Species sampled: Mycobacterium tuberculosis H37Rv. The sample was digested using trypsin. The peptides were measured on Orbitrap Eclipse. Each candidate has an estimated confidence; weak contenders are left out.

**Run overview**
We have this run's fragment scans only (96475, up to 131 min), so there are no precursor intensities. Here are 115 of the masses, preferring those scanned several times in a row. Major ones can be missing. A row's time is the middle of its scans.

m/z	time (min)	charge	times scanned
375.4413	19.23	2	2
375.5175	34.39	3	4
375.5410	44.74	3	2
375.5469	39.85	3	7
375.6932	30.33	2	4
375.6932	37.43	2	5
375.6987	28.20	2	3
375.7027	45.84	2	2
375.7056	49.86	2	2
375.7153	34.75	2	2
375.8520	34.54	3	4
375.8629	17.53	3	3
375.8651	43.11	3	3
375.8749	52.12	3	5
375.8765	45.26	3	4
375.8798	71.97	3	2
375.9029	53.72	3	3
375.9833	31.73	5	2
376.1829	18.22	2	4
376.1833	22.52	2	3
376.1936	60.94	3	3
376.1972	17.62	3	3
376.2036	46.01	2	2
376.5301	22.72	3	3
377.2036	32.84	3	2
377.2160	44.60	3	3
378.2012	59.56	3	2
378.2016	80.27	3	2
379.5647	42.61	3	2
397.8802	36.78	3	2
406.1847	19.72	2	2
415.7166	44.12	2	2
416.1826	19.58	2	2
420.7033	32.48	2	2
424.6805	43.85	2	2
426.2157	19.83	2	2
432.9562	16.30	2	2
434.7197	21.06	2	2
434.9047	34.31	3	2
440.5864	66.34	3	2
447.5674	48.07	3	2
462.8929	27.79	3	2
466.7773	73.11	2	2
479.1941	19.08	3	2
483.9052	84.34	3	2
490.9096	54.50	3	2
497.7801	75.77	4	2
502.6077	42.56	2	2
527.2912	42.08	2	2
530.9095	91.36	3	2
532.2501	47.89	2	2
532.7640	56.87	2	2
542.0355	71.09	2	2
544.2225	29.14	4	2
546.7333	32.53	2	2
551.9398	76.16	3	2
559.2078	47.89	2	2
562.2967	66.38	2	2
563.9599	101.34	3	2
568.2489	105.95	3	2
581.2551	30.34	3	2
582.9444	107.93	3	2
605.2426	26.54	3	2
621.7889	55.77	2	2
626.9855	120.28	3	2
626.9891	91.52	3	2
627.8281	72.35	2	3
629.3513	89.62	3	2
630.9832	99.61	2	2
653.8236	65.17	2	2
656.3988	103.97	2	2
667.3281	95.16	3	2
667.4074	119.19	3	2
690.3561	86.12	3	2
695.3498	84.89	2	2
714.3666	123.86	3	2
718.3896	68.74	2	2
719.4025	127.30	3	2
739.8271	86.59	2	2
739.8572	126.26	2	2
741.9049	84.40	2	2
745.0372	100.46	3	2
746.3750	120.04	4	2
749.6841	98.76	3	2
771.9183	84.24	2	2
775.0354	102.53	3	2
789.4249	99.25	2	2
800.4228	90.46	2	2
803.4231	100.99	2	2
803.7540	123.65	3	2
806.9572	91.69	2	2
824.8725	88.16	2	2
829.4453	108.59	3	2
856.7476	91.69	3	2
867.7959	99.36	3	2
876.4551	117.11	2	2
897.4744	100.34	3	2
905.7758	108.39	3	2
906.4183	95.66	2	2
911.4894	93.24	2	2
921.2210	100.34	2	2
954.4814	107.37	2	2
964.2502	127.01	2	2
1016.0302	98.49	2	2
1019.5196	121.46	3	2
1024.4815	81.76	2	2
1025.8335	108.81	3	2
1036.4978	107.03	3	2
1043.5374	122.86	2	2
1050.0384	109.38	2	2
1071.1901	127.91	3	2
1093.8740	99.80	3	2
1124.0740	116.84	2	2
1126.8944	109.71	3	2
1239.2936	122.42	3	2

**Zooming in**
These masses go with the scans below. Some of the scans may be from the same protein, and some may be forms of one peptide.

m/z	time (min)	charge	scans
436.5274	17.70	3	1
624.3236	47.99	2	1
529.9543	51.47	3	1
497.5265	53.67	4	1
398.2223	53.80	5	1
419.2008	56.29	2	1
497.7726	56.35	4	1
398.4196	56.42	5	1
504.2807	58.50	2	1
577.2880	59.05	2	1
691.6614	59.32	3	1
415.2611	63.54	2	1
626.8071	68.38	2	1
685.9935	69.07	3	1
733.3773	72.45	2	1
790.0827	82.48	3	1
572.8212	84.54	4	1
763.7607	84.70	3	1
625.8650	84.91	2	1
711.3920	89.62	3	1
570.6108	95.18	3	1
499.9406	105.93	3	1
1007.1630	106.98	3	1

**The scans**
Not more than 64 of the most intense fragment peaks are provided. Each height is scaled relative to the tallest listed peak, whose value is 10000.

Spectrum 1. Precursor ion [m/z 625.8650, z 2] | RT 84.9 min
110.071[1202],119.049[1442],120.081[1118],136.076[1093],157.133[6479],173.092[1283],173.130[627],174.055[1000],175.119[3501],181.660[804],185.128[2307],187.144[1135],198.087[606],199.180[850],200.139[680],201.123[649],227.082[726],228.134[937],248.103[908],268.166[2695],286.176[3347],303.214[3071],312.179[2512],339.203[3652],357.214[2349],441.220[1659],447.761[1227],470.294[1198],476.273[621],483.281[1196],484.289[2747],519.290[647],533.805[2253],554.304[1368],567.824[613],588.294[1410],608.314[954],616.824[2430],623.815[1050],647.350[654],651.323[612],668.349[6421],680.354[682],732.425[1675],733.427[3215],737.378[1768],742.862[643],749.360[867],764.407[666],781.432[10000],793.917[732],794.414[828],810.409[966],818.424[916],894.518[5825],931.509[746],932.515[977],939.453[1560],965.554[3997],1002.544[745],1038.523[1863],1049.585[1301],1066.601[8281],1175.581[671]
Putative peptide: AITALLNLEHR - 99%
Peak assignments:
imm(H) 110.071
a2+ 157.133
int. TA 173.092
y1+ 175.119
b2+ 185.128
int. LN-CO 200.139
int. LN 228.134
b3-H2O+ 268.166
b3+ 286.176
y2+ 312.179
b4-H2O+ 339.203
b4+ 357.214
y3+ 441.220
y7++ 447.761
b5+ 470.294
y8++ 483.281
y9++ 533.805
y4+ 554.304
y5-NH3+ 651.323
y5+ 668.349
y6-NH3+ 764.407
y6+ 781.432
y7+ 894.518
y8+ 965.554
y9-NH3+ 1049.585
y9+ 1066.601

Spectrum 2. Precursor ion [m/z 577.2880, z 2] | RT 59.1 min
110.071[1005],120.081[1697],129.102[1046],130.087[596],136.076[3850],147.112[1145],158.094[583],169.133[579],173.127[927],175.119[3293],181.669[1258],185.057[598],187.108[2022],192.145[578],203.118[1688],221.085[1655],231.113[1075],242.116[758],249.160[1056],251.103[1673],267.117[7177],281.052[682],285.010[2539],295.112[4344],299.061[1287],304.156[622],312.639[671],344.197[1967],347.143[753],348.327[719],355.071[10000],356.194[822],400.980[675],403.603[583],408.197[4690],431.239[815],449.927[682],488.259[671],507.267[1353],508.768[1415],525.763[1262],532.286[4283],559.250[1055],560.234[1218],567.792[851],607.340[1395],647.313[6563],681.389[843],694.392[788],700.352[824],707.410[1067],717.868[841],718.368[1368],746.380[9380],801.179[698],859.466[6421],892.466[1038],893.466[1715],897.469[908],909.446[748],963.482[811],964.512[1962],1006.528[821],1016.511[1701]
Putative peptide: M[Oxidation]FLVDTAQGR - 99%
Peak assignments:
imm(F) 120.081
y1-NH3+ 158.094
y1+ 175.119
b2-CH4SO+ 231.113
a2+ 267.117
b2+ 295.112
b3-CH4SO+ 344.197
b3+ 408.197
y4+ 431.239
b4+ 507.267
y5+ 532.286
y6+ 647.313
y7+ 746.380
y8+ 859.466
y9+ 1006.528

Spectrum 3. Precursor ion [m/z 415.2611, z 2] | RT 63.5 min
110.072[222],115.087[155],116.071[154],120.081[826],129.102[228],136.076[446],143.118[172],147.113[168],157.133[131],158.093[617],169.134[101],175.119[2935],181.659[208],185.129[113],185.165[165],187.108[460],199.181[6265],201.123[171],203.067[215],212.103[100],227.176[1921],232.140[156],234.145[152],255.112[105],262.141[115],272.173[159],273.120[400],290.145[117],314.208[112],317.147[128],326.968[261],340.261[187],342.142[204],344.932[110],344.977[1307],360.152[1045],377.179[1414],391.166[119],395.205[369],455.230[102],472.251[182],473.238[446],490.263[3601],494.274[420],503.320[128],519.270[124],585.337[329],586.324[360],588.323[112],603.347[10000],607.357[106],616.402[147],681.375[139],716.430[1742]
Putative peptide: IIILSDR - 99%
Peak assignments:
y1-NH3+ 158.093
y1+ 175.119
a2+ 199.181
int. LS 201.123
int. SD 203.067
b2+ 227.176
y2-NH3+ 273.120
y2+ 290.145
int. ILS 314.208
b3+ 340.261
y3-NH3+ 360.152
y3+ 377.179
y4-H2O+ 472.251
y4-NH3+ 473.238
y4+ 490.263
y5-H2O+ 585.337
y5-NH3+ 586.324
y5+ 603.347
y6+ 716.430

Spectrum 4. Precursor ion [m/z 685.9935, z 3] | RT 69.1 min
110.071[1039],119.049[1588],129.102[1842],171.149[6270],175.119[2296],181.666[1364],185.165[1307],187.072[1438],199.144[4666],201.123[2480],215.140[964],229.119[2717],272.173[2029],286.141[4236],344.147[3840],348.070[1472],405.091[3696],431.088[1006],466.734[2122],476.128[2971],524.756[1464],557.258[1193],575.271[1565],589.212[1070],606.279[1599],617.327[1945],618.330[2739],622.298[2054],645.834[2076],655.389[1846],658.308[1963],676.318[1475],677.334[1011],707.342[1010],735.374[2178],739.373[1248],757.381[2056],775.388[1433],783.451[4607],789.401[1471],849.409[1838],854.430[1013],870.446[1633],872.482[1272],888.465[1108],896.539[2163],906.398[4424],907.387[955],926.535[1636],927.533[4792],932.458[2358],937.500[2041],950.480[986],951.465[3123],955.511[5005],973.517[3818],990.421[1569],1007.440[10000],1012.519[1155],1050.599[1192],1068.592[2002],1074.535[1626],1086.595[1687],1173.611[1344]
Putative peptide: IAHNGEINTVTGNENWMR - 90%
Peak assignments:
imm(H) 110.071
y1+ 175.119
b9-H2O++ 466.734
y4+ 606.279
b6+ 622.298
b7+ 735.374
b8+ 849.409
y7+ 906.398
b9-H2O+ 932.458
b9+ 950.480
y8-NH3+ 990.421
y8+ 1007.440

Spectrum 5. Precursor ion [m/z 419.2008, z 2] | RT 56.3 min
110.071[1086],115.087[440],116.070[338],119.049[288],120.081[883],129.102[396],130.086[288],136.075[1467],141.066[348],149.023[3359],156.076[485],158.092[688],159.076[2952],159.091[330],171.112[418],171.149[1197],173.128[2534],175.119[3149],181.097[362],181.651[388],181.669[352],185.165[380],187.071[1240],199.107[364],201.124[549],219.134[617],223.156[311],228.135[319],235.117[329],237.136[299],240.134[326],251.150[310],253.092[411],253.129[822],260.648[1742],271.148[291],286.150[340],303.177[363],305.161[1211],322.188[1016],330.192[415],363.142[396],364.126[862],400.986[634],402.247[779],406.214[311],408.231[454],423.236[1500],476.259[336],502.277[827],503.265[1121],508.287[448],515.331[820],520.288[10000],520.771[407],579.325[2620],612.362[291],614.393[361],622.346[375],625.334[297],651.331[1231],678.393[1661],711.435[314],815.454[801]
Putative peptide: DAMPTFR - 99%
Peak assignments:
imm(F) 120.081
y1-NH3+ 158.092
a2+ 159.076
int. PT-CO 171.112
y1+ 175.119
int. PT-H2O 181.097
b2+ 187.071
int. PT 199.107
y4++ 260.648
y2-NH3+ 305.161
y2+ 322.188
y3+ 423.236
y4-H2O+ 502.277
y4-NH3+ 503.265
y4+ 520.288
y5+ 651.331
Probable co-eluting peptide: VVQDHVASVFR, charge 3, m/z 419.56; its peaks: y4+ 508.287, y5+ 579.325, y6+ 678.393, y7+ 815.454

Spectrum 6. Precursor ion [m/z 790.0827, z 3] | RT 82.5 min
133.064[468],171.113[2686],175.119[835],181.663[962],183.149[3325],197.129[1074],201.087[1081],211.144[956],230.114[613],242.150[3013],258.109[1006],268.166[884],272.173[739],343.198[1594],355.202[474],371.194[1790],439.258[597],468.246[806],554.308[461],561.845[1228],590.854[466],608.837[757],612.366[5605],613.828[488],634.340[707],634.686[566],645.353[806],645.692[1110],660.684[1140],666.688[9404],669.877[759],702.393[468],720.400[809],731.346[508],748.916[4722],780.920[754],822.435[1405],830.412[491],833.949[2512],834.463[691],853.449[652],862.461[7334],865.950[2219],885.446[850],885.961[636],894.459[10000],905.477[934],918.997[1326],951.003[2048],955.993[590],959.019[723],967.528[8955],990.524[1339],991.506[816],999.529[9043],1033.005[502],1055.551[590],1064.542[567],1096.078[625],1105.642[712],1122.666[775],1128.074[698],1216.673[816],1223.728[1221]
Putative peptide: LGAEPIGSM[Oxidation]GTDTPVAVLSQRPR - 99%
Peak assignments:
b2+ 171.113
y1+ 175.119
int. PI-CO 183.149
int. PV 197.129
int. AE 201.087
int. PI 211.144
b3+ 242.150
int. GAE 258.109
int. PIG 268.166
y2+ 272.173
a4+ 343.198
b4+ 371.194
b5+ 468.246
y10++ 561.845
y11++ 612.366
y12++ 669.877
y13++ 720.400
y14++ 748.916
y15++ 822.435
y16-CH4SO++ 833.949
y17-CH4SO++ 862.461
y16++ 865.950
y17-H2O++ 885.446
y17++ 894.459
y18-CH4SO++ 918.997
y18++ 951.003
y19-CH4SO++ 967.528
y19-H2O++ 990.524
y19++ 999.529
y22-CH4SO++ 1096.078
y10-NH3+ 1105.642
y10+ 1122.666
y22++ 1128.074
y11+ 1223.728

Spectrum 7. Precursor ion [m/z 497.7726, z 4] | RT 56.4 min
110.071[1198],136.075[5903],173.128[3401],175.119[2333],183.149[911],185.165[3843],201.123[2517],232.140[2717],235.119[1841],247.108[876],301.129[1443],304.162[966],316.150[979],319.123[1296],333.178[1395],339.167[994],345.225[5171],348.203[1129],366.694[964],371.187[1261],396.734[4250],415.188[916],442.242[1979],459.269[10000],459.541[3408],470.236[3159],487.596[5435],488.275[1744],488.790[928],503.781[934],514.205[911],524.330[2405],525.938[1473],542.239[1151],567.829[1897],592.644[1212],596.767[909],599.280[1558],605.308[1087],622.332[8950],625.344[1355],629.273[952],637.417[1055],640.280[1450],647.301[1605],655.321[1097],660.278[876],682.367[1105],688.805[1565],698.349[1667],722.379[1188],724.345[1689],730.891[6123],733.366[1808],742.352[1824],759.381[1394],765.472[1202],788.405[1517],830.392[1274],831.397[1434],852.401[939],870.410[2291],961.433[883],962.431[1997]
Putative peptide: LVSLDPNDKVN[Deamidated]GRPHGLR - 98%
Peak assignments:
imm(H) 110.071
y1+ 175.119
a2+ 185.165
int. SLD 316.150
y3+ 345.225
y7++ 396.734
y13+++ 487.596
y9++ 503.781
y14+++ 525.938
y10++ 567.829
y16+++ 592.644
y12++ 682.367
b7-NH3+ 722.379
y13++ 730.891
y14++ 788.405

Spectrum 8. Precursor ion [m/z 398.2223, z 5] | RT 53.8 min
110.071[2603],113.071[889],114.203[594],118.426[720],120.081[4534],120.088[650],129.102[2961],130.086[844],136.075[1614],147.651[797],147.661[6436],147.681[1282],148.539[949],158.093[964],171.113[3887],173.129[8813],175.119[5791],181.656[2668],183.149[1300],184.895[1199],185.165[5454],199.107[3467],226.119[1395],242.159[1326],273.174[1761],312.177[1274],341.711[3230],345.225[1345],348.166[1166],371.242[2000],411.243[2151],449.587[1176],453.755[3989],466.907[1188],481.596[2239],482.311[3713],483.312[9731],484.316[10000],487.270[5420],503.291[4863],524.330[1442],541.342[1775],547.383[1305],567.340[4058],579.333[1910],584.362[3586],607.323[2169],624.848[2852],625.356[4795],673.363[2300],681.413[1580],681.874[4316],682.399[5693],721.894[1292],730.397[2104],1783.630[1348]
Compared with scan 7, the neutral mass is about 0.99 Da lighter. The peaks in common include that scan's y1+ and y3+. Moved by the same mass, divided by the ion's charge: scan 7's y9++ to 503.291, y10++ to 567.340, y12++ to 681.874, y13++ to 730.397, y13+++ to 487.270.
Putative peptide: LVSLDPNDKVNGRPHGLR - 99%
Peak assignments:
imm(H) 110.071
y1-NH3+ 158.093
y1+ 175.119
a2+ 185.165
y3+ 345.225
y8++ 453.755
y13+++ 487.270
y9++ 503.291
y10++ 567.340
y5+ 579.333
y11++ 624.848
b6+ 625.356
y12-NH3++ 673.363
y12++ 681.874
y13-NH3++ 721.894
y13++ 730.397

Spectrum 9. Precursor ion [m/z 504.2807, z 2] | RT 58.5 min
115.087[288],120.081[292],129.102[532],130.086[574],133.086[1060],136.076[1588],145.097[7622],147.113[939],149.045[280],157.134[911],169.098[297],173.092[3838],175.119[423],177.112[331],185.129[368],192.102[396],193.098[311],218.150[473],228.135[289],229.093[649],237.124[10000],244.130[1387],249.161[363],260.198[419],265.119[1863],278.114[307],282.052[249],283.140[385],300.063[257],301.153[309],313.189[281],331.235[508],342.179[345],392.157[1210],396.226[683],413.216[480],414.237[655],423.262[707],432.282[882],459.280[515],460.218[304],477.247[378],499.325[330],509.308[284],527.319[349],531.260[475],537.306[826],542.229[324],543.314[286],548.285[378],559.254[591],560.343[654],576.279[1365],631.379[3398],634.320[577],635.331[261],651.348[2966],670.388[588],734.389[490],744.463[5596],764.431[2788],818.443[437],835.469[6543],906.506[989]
Putative peptide: TAALNNYIK - 99%
Peak assignments:
y1-H2O+ 129.102
y1-NH3+ 130.086
imm(Y) 136.076
a2+ 145.097
y1+ 147.113
int. AL-CO 157.134
b2+ 173.092
int. AL 185.129
int. LN 228.135
int. NN 229.093
b3+ 244.130
y2+ 260.198
int. NY 278.114
int. LNN 342.179
int. NNY 392.157
int. ALNN 413.216
y3+ 423.262
y4+ 537.306
y5-NH3+ 634.320
y5+ 651.348
y6+ 764.431
y7-NH3+ 818.443
y7+ 835.469
y8+ 906.506
Probable co-eluting peptide: TYLAQTLAK, charge 2, m/z 504.79; its peaks: y2+ 218.150, b2+ 265.119, y3+ 331.235, y4+ 432.282, y5+ 560.343, y6+ 631.379, y7+ 744.463

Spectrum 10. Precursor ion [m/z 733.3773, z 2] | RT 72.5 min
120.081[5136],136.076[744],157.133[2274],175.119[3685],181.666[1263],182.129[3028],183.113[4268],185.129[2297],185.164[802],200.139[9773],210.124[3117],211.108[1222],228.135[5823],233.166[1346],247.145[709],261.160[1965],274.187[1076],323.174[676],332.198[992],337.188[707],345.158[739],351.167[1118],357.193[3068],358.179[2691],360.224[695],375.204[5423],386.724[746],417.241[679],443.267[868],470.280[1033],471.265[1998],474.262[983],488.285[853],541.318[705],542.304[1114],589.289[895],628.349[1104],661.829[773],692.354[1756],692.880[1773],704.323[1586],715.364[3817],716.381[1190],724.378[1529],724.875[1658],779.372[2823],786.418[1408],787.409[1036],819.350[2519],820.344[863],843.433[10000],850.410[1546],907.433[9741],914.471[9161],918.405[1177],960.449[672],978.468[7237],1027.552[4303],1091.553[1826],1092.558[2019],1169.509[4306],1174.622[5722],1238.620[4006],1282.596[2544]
Putative peptide: QVFLAGASGM[Oxidation]ALER - 99%
Peak assignments:
imm(F) 120.081
int. LA-CO 157.133
y1+ 175.119
int. LA 185.129
a2+ 200.139
b2-H2O+ 210.124
b2-NH3+ 211.108
b2+ 228.135
int. FL-CO 233.166
int. VF 247.145
int. FL 261.160
int. FLA 332.198
b3-H2O+ 357.193
b3-NH3+ 358.179
b3+ 375.204
b4-H2O+ 470.280
b4-NH3+ 471.265
b4+ 488.285
b5-H2O+ 541.318
b5-NH3+ 542.304
p-H2O++ 724.378
p-H2O++ iso1 724.875
y7+ 779.372
y9-CH4SO+ 843.433
y8+ 850.410
y9+ 907.433
y10-CH4SO+ 914.471
b10+ 978.468
y11-CH4SO+ 1027.552
y11+ 1091.553
y11+ iso1 1092.558
y12-CH4SO+ 1174.622
y12+ 1238.620

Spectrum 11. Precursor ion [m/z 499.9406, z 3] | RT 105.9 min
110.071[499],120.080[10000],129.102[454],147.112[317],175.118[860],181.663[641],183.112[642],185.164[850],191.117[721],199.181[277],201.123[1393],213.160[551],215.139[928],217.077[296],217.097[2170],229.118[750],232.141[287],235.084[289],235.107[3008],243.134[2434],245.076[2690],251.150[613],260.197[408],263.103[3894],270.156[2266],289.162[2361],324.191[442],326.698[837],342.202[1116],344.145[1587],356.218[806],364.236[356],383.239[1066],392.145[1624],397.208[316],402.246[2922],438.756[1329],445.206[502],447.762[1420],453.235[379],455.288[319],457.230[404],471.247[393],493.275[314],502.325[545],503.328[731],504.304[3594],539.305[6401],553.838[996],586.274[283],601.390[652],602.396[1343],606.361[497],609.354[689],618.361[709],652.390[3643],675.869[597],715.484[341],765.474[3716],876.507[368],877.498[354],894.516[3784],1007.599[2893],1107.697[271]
Putative peptide: FDEVLELLHLGGR - 99%
Peak assignments:
imm(H) 110.071
imm(F) 120.080
y1+ 175.118
int. VL-CO 185.164
int. EV-CO 201.123
int. VL 213.160
int. LE-CO 215.139
int. EV 229.118
y2+ 232.141
a2+ 235.107
int. LE 243.134
int. DE 245.076
int. LH 251.150
b2+ 263.103
y5++ 270.156
y3+ 289.162
int. EVL-H2O 324.191
y6++ 326.698
int. EVL 342.202
int. DEV 344.145
int. LEL 356.218
int. LLH 364.236
y7++ 383.239
b3+ 392.145
y4+ 402.246
y8-H2O++ 438.756
y8++ 447.762
int. VLEL 455.288
int. DEVL 457.230
int. EVLE 471.247
int. ELLH 493.275
y9++ 504.304
y5+ 539.305
y10++ 553.838
y11-H2O++ 609.354
y11++ 618.361
y6+ 652.390
y12++ 675.869
y7+ 765.474
y8-H2O+ 876.507
y8+ 894.516
y9+ 1007.599

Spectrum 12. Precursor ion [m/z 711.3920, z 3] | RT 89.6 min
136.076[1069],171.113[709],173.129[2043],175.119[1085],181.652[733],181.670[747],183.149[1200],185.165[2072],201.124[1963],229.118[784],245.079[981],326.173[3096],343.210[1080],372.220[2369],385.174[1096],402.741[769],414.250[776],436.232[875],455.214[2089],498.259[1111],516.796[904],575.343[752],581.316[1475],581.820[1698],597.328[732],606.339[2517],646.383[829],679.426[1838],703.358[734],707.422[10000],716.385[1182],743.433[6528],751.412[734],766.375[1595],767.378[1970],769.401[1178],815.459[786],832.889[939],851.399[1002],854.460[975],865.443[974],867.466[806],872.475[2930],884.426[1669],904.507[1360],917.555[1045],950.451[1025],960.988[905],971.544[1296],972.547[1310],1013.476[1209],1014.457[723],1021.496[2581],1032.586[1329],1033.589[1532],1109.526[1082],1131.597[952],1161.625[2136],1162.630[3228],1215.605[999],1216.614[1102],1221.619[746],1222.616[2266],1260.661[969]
Putative peptide: TGVRPPVPLDEVEPASEIVK - 99%
Peak assignments:
int. PLD 326.173
y7++ 372.220
int. EPAS 385.174
b8++ 402.741
b4+ 414.250
int. PLDE 455.214
int. PASEI 498.259
b10++ 516.796
y5+ 575.343
b11++ 581.316
b11++ iso1 581.820
int. PASEIV 597.328
y6+ 646.383
a7+ 679.426
b7+ 707.422
y7+ 743.433
y8-H2O+ 854.460
y8+ 872.475
b9+ 917.555
y9+ 971.544
y9+ iso1 972.547
b10+ 1032.586
b10+ iso1 1033.589
b11+ 1161.625
y11+ 1215.605
y11+ iso1 1216.614

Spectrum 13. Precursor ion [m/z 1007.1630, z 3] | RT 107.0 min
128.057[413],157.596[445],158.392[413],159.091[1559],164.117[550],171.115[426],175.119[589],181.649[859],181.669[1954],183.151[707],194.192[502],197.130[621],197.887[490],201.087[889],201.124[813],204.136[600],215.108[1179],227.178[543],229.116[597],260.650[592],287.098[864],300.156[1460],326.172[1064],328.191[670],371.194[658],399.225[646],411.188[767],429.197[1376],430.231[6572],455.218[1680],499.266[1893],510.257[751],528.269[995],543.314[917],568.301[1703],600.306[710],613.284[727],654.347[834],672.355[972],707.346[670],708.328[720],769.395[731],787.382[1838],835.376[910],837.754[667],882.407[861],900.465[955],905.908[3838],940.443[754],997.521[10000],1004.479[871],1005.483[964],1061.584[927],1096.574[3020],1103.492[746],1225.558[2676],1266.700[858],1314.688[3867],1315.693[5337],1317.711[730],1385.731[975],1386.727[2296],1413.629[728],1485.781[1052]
Putative peptide: ADLAAEHPYQEWLDNGLVPLDELPEGK - 99%
Peak assignments:
imm(W) 159.091
int. GL 171.115
int. VP 197.130
int. AE 201.087
y2+ 204.136
int. DNG 287.098
b3+ 300.156
int. PLD 326.172
b4+ 371.194
y4+ 430.231
y9++ 499.266
y5+ 543.314
int. PLDEL 568.301
b11++ 613.284
y6-H2O+ 654.347
y6+ 672.355
b7+ 708.328
y7+ 787.382
y8+ 900.465
b16++ 905.908
y9+ 997.521
y10+ 1096.574
b11+ 1225.558
y12+ 1266.700

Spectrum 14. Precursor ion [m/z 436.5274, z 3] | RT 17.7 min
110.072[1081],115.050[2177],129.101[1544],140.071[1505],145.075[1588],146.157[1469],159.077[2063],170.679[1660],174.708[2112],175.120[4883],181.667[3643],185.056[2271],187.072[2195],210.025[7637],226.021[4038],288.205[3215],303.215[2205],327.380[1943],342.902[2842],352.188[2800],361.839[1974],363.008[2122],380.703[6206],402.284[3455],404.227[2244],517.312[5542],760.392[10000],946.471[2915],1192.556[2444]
Putative peptide: SNC[Carbamidomethyl]GEGGEDVKR - 99%
Peak assignments:
int. GG 115.050
int. GE-CO 159.077
y1+ 175.120
b2-NH3+ 185.056
int. GE 187.072
y2+ 303.215
y6++ 352.188
y7++ 380.703
y3+ 402.284
y4+ 517.312
y7+ 760.392
y9+ 946.471

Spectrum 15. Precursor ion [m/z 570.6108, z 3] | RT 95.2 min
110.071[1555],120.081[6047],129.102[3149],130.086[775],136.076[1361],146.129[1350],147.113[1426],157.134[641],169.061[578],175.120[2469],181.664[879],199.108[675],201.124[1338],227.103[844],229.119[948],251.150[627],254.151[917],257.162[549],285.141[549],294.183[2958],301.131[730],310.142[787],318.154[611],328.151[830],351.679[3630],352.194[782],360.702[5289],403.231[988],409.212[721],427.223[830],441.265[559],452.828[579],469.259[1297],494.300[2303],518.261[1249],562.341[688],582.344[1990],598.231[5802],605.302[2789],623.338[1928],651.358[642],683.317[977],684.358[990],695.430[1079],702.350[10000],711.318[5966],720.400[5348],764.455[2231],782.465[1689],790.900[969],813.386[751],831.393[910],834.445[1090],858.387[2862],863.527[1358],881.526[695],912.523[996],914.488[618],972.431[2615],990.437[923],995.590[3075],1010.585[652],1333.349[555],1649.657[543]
Putative peptide: EGEYHLFNPETVFK - 99%
Peak assignments:
imm(H) 110.071
imm(F) 120.081
y1-H2O+ 129.102
y1-NH3+ 130.086
imm(Y) 136.076
y1+ 147.113
b2-H2O+ 169.061
int. PE-CO 199.108
int. TV 201.124
int. PE 227.103
int. HL 251.150
y2+ 294.183
int. YH 301.131
int. PET-H2O 310.142
int. PET 328.151
y6++ 360.702
y7-NH3++ 409.212
int. PETV 427.223
y4+ 494.300
b5-H2O+ 598.231
y5+ 623.338
b6-H2O+ 711.318
y6+ 720.400
y13++ 790.900
y7+ 834.445
b7-H2O+ 858.387
b8-H2O+ 972.431
b8+ 990.437

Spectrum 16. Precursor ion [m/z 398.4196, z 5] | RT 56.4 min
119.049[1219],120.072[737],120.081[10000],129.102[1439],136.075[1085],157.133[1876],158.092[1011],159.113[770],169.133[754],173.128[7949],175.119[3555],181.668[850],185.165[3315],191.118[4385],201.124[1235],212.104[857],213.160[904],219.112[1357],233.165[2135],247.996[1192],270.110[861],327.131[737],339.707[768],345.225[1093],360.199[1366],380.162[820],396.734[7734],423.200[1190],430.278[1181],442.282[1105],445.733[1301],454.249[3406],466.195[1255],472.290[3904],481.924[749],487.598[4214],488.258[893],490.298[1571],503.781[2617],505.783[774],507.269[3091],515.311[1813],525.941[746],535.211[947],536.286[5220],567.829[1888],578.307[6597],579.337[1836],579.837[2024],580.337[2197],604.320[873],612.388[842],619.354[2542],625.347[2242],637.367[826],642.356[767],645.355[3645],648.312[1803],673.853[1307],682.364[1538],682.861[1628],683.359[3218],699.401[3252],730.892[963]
The same neutral mass as scan 7, at another charge and at about the same time. The peaks in common include scan 7's y3+, y7++, y9++, y10++, y12++, y13++, y13+++ and y14+++.
Putative peptide: LVSLDPNDKVN[Deamidated]GRPHGLR - 99%
Peak assignments:
y1-NH3+ 158.092
y1+ 175.119
a2+ 185.165
b2+ 213.160
int. DPN 327.131
y3+ 345.225
y7++ 396.734
y8-NH3++ 445.733
y8++ 454.249
y13+++ 487.598
y9++ 503.781
y14+++ 525.941
y10++ 567.829
y5+ 579.337
y12-NH3++ 673.853
y12++ 682.364
y12++ iso1 682.861
y13++ 730.892

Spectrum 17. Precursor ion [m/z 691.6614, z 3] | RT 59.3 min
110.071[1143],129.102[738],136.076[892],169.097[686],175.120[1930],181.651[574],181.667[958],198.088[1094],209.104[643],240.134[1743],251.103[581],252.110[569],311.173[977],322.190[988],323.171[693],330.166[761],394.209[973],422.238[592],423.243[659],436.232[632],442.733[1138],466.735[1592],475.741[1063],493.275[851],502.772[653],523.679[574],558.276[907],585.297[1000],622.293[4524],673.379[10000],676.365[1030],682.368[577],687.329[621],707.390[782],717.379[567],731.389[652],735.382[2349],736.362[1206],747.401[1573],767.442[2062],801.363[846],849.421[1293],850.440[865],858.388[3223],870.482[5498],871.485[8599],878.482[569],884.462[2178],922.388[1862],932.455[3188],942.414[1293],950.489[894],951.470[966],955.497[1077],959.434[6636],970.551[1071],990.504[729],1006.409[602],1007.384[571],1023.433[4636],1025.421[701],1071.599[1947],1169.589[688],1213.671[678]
Putative peptide: IAHNGEINTVTGNENWM[Oxidation]R isolated at M+1 - 85% or IAHNGEINTVTGNENW[Oxidation]MR isolated at M+1 - 10%
Localization is not certain.
Peak assignments, taking the likeliest candidate:
imm(H) 110.071
y1+ 175.120
b3+ 322.190
b4+ 436.232
b9-H2O++ 466.735
b9++ 475.741
y4-CH4SO+ 558.276
b6+ 622.293
y5-CH4SO+ 687.329
a7+ 707.390
b7-H2O+ 717.379
b7+ 735.382
y6-CH4SO+ 801.363
b8+ 849.421
y7-CH4SO+ 858.388
y7+ 922.388
b9-H2O+ 932.455
y8-CH4SO+ 959.434
y8-NH3+ 1006.409
y8+ 1023.433

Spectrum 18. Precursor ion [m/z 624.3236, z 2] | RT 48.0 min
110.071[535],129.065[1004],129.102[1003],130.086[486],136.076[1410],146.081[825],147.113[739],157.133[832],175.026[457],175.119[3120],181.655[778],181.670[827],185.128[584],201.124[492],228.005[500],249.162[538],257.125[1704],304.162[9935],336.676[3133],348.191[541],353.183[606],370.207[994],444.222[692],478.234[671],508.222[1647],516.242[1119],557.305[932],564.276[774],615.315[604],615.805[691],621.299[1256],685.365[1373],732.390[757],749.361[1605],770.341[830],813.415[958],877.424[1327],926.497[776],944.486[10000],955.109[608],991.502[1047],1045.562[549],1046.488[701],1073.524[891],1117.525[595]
Putative peptide: LAYLDRPDER - 99%
Peak assignments:
imm(Y) 136.076
a2+ 157.133
y1+ 175.119
b2+ 185.128
y2+ 304.162
y5++ 336.676
b3+ 348.191
y4+ 516.242
p-H2O++ 615.315
p-NH3++ 615.805
y6-NH3+ 770.341
b8+ 944.486
y8-NH3+ 1046.488
b9+ 1073.524
y9-NH3+ 1117.525

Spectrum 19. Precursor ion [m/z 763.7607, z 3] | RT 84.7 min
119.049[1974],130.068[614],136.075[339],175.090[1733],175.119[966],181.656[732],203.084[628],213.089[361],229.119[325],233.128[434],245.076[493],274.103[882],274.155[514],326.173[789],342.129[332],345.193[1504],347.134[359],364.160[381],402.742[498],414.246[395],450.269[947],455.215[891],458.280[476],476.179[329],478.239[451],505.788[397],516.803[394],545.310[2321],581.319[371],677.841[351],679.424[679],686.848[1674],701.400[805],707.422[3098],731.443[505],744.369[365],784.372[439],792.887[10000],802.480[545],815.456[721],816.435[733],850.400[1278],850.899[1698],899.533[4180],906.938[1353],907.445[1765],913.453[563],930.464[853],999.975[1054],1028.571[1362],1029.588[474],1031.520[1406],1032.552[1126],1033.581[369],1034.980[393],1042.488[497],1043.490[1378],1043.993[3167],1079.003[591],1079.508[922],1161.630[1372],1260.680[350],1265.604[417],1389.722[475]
Putative peptide: TGVRPPVPLDEVEPASEIVKR isolated at M+1 - 99%
Peak assignments:
y1+ 175.119
int. PLD 326.173
b8++ 402.742
b4+ 414.246
y8++ 450.269
int. PLDE 455.215
y9-H2O++ 505.788
b11++ 581.319
y12-NH3++ 677.841
a7+ 679.424
b7+ 707.422
y6+ 731.443
y7+ 802.480
y8+ 899.533
y9+ 1028.571
b11+ 1161.630

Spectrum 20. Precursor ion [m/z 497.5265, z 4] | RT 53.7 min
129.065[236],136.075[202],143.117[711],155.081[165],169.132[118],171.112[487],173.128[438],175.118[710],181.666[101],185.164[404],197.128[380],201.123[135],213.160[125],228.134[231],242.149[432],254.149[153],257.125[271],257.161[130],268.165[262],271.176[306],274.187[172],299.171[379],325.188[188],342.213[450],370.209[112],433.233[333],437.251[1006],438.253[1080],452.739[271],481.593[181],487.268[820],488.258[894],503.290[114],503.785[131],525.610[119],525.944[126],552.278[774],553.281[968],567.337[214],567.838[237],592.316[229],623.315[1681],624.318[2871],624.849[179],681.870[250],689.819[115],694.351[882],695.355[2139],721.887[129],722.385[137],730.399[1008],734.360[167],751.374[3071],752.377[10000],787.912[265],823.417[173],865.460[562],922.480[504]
The same neutral mass as scan 8, in a different charge state and at about the same time. Shared peaks include scan 8's y1+, y9++, y10++, y11++, y12++, y13++ and y13+++.
Putative peptide: LVSLDPNDKVNGRPHGLR - 90%
Peak assignments:
y1+ 175.118
a2+ 185.164
b2+ 213.160
y2-NH3+ 271.176
y13+++ 487.268
y9++ 503.290
y14+++ 525.610
y14+++ iso1 525.944
y10++ 567.337
y10++ iso1 567.838
y16+++ 592.316
y11++ 624.849
y12++ 681.870
y13-NH3++ 721.887
y13-NH3++ iso1 722.385
y13++ 730.399
y14++ 787.912

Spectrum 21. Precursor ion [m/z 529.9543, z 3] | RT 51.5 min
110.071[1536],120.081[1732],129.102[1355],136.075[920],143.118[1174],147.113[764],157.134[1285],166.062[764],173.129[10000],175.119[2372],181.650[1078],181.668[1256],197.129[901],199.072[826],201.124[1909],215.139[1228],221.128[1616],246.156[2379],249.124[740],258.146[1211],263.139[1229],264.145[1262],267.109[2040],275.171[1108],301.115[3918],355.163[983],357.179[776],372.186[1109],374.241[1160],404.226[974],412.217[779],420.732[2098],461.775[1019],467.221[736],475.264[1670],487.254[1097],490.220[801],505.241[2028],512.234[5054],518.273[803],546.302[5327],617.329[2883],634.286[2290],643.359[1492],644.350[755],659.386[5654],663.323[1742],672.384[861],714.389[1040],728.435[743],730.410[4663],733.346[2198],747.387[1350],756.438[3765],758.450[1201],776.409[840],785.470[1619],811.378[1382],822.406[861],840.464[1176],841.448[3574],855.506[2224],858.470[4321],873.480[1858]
Putative peptide: TRTQVGLVVESGDAR - 99%
Peak assignments:
y1+ 175.119
y2+ 246.156
b4+ 487.254
y5+ 505.241
y6+ 634.286
b6+ 643.359
y7+ 733.346
b7+ 756.438
b8+ 855.506
Probable co-eluting peptide: ANDVIAAATGR, charge 2, m/z 529.78; its peaks: b3+ 301.115, y4+ 404.226, y5+ 475.264, y6+ 546.302, y7+ 659.386, y8+ 758.450, y9+ 873.480

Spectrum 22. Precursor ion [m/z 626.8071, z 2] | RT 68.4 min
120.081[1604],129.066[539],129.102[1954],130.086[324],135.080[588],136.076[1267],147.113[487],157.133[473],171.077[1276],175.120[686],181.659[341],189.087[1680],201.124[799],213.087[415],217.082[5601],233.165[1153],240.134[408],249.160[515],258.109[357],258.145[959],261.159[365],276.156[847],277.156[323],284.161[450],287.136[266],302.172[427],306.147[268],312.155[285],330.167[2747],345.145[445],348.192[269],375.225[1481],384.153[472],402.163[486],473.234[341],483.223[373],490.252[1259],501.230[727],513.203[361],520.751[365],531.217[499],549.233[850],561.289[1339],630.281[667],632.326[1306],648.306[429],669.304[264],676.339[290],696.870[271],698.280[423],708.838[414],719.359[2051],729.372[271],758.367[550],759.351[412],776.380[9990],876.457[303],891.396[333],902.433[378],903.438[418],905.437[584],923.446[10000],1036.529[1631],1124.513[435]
Putative peptide: TDIFGSAADVEK - 99%
Peak assignments:
imm(F) 120.081
y1-H2O+ 129.102
y1-NH3+ 130.086
y1+ 147.113
a2+ 189.087
b2+ 217.082
int. IF-CO 233.165
int. AAD 258.109
y2-H2O+ 258.145
int. IF 261.159
y2+ 276.156
int. GSAA 287.136
a3+ 302.172
b3-H2O+ 312.155
b3+ 330.167
y3+ 375.225
y4+ 490.252
y5+ 561.289
y6+ 632.326
y7+ 719.359
y8-H2O+ 758.367
y8-NH3+ 759.351
y8+ 776.380
y9-H2O+ 905.437
y9+ 923.446
y10+ 1036.529

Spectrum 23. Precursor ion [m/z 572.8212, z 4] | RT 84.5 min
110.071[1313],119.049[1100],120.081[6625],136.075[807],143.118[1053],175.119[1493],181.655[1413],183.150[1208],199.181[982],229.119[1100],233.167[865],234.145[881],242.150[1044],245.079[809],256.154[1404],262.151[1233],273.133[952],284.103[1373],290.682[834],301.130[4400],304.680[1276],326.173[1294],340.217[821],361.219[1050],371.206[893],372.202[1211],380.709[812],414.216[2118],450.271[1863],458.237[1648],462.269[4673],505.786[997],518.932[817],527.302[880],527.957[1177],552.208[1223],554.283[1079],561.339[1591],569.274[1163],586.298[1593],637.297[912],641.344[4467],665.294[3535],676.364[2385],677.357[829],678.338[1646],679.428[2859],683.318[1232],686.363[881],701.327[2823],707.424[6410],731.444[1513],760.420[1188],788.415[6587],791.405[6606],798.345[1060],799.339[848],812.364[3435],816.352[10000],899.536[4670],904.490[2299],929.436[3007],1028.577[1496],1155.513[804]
Against scan 12, this peptide measures about 156.10 Da heavier. Shared peaks include scan 12's b7+. Shifted by that mass, divided by the ion's charge: scan 12's y5+ to 731.444 (y6+ here), y7+ to 899.536 (y8+ here), y7++ to 450.271 (y8++ here), y8+ to 1028.577 (y9+ here).
Putative peptide: TGVRPPVPLDEVEPASEIVKR - 90%
Peak assignments:
y1+ 175.119
b5++ 256.154
b6++ 304.680
y8++ 450.271
y9-H2O++ 505.786
y14+++ 527.957
y12-H2O++ 677.357
a7+ 679.428
y12++ 686.363
b7+ 707.424
y6+ 731.444
y8+ 899.536
y9+ 1028.577
Probable co-eluting peptide: HPDSDIFLDDVTVSR, charge 3, m/z 572.61; its peaks: y2+ 262.151, y3+ 361.219, y4+ 462.269, b5+ 552.208, y5+ 561.339, b6+ 665.294, y6+ 676.364, b7+ 812.364

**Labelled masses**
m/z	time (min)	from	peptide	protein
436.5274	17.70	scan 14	SNC[Carbamidomethyl]GEGGEDVKR	gltB
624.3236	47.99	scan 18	LAYLDRPDER	gltB
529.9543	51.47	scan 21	TRTQVGLVVESGDAR	gltB
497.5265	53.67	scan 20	LVSLDPNDKVNGRPHGLR	gltB
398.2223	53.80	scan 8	LVSLDPNDKVNGRPHGLR	gltB
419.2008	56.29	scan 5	DAMPTFR	gltB
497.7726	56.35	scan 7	LVSLDPNDKVN[Deamidated]GRPHGLR	gltB
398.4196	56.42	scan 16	LVSLDPNDKVN[Deamidated]GRPHGLR	gltB
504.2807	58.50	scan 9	TAALNNYIK	gltB
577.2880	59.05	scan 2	M[Oxidation]FLVDTAQGR	gltB
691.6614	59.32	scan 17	IAHNGEINTVTGNENWM[Oxidation]R isolated at M+1 (site uncertain)	gltB
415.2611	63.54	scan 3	IIILSDR	gltB
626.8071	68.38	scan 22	TDIFGSAADVEK	gltB
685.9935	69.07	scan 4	IAHNGEINTVTGNENWMR	gltB
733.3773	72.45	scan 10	QVFLAGASGM[Oxidation]ALER	gltB
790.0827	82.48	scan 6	LGAEPIGSM[Oxidation]GTDTPVAVLSQRPR	gltB
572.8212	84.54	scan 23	TGVRPPVPLDEVEPASEIVKR	gltB
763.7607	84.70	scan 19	TGVRPPVPLDEVEPASEIVKR isolated at M+1	gltB
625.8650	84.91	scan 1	AITALLNLEHR	gltB
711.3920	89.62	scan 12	TGVRPPVPLDEVEPASEIVK	gltB
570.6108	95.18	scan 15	EGEYHLFNPETVFK	gltB
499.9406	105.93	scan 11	FDEVLELLHLGGR	gltB
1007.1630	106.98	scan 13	ADLAAEHPYQEWLDNGLVPLDELPEGK	gltB

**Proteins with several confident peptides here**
- Scans 1, 2, 3, 4, 5, 6, 7, 8, 9, 10, 11, 12, 13, 14, 15, 16, 17, 18, 19, 20, 21, 22 and 23: 18 peptides of Glutamate synthase [NADPH] large chain (gltB, P96218). These scans cover residues 38-48, 137-157, 246-263, 271-282, 297-309, 410-419, 428-454, 487-509, 574-591, 629-635, 662-676, 716-724, 790-799, 815-828, 866-886 and 916-927 of its 1527 residues.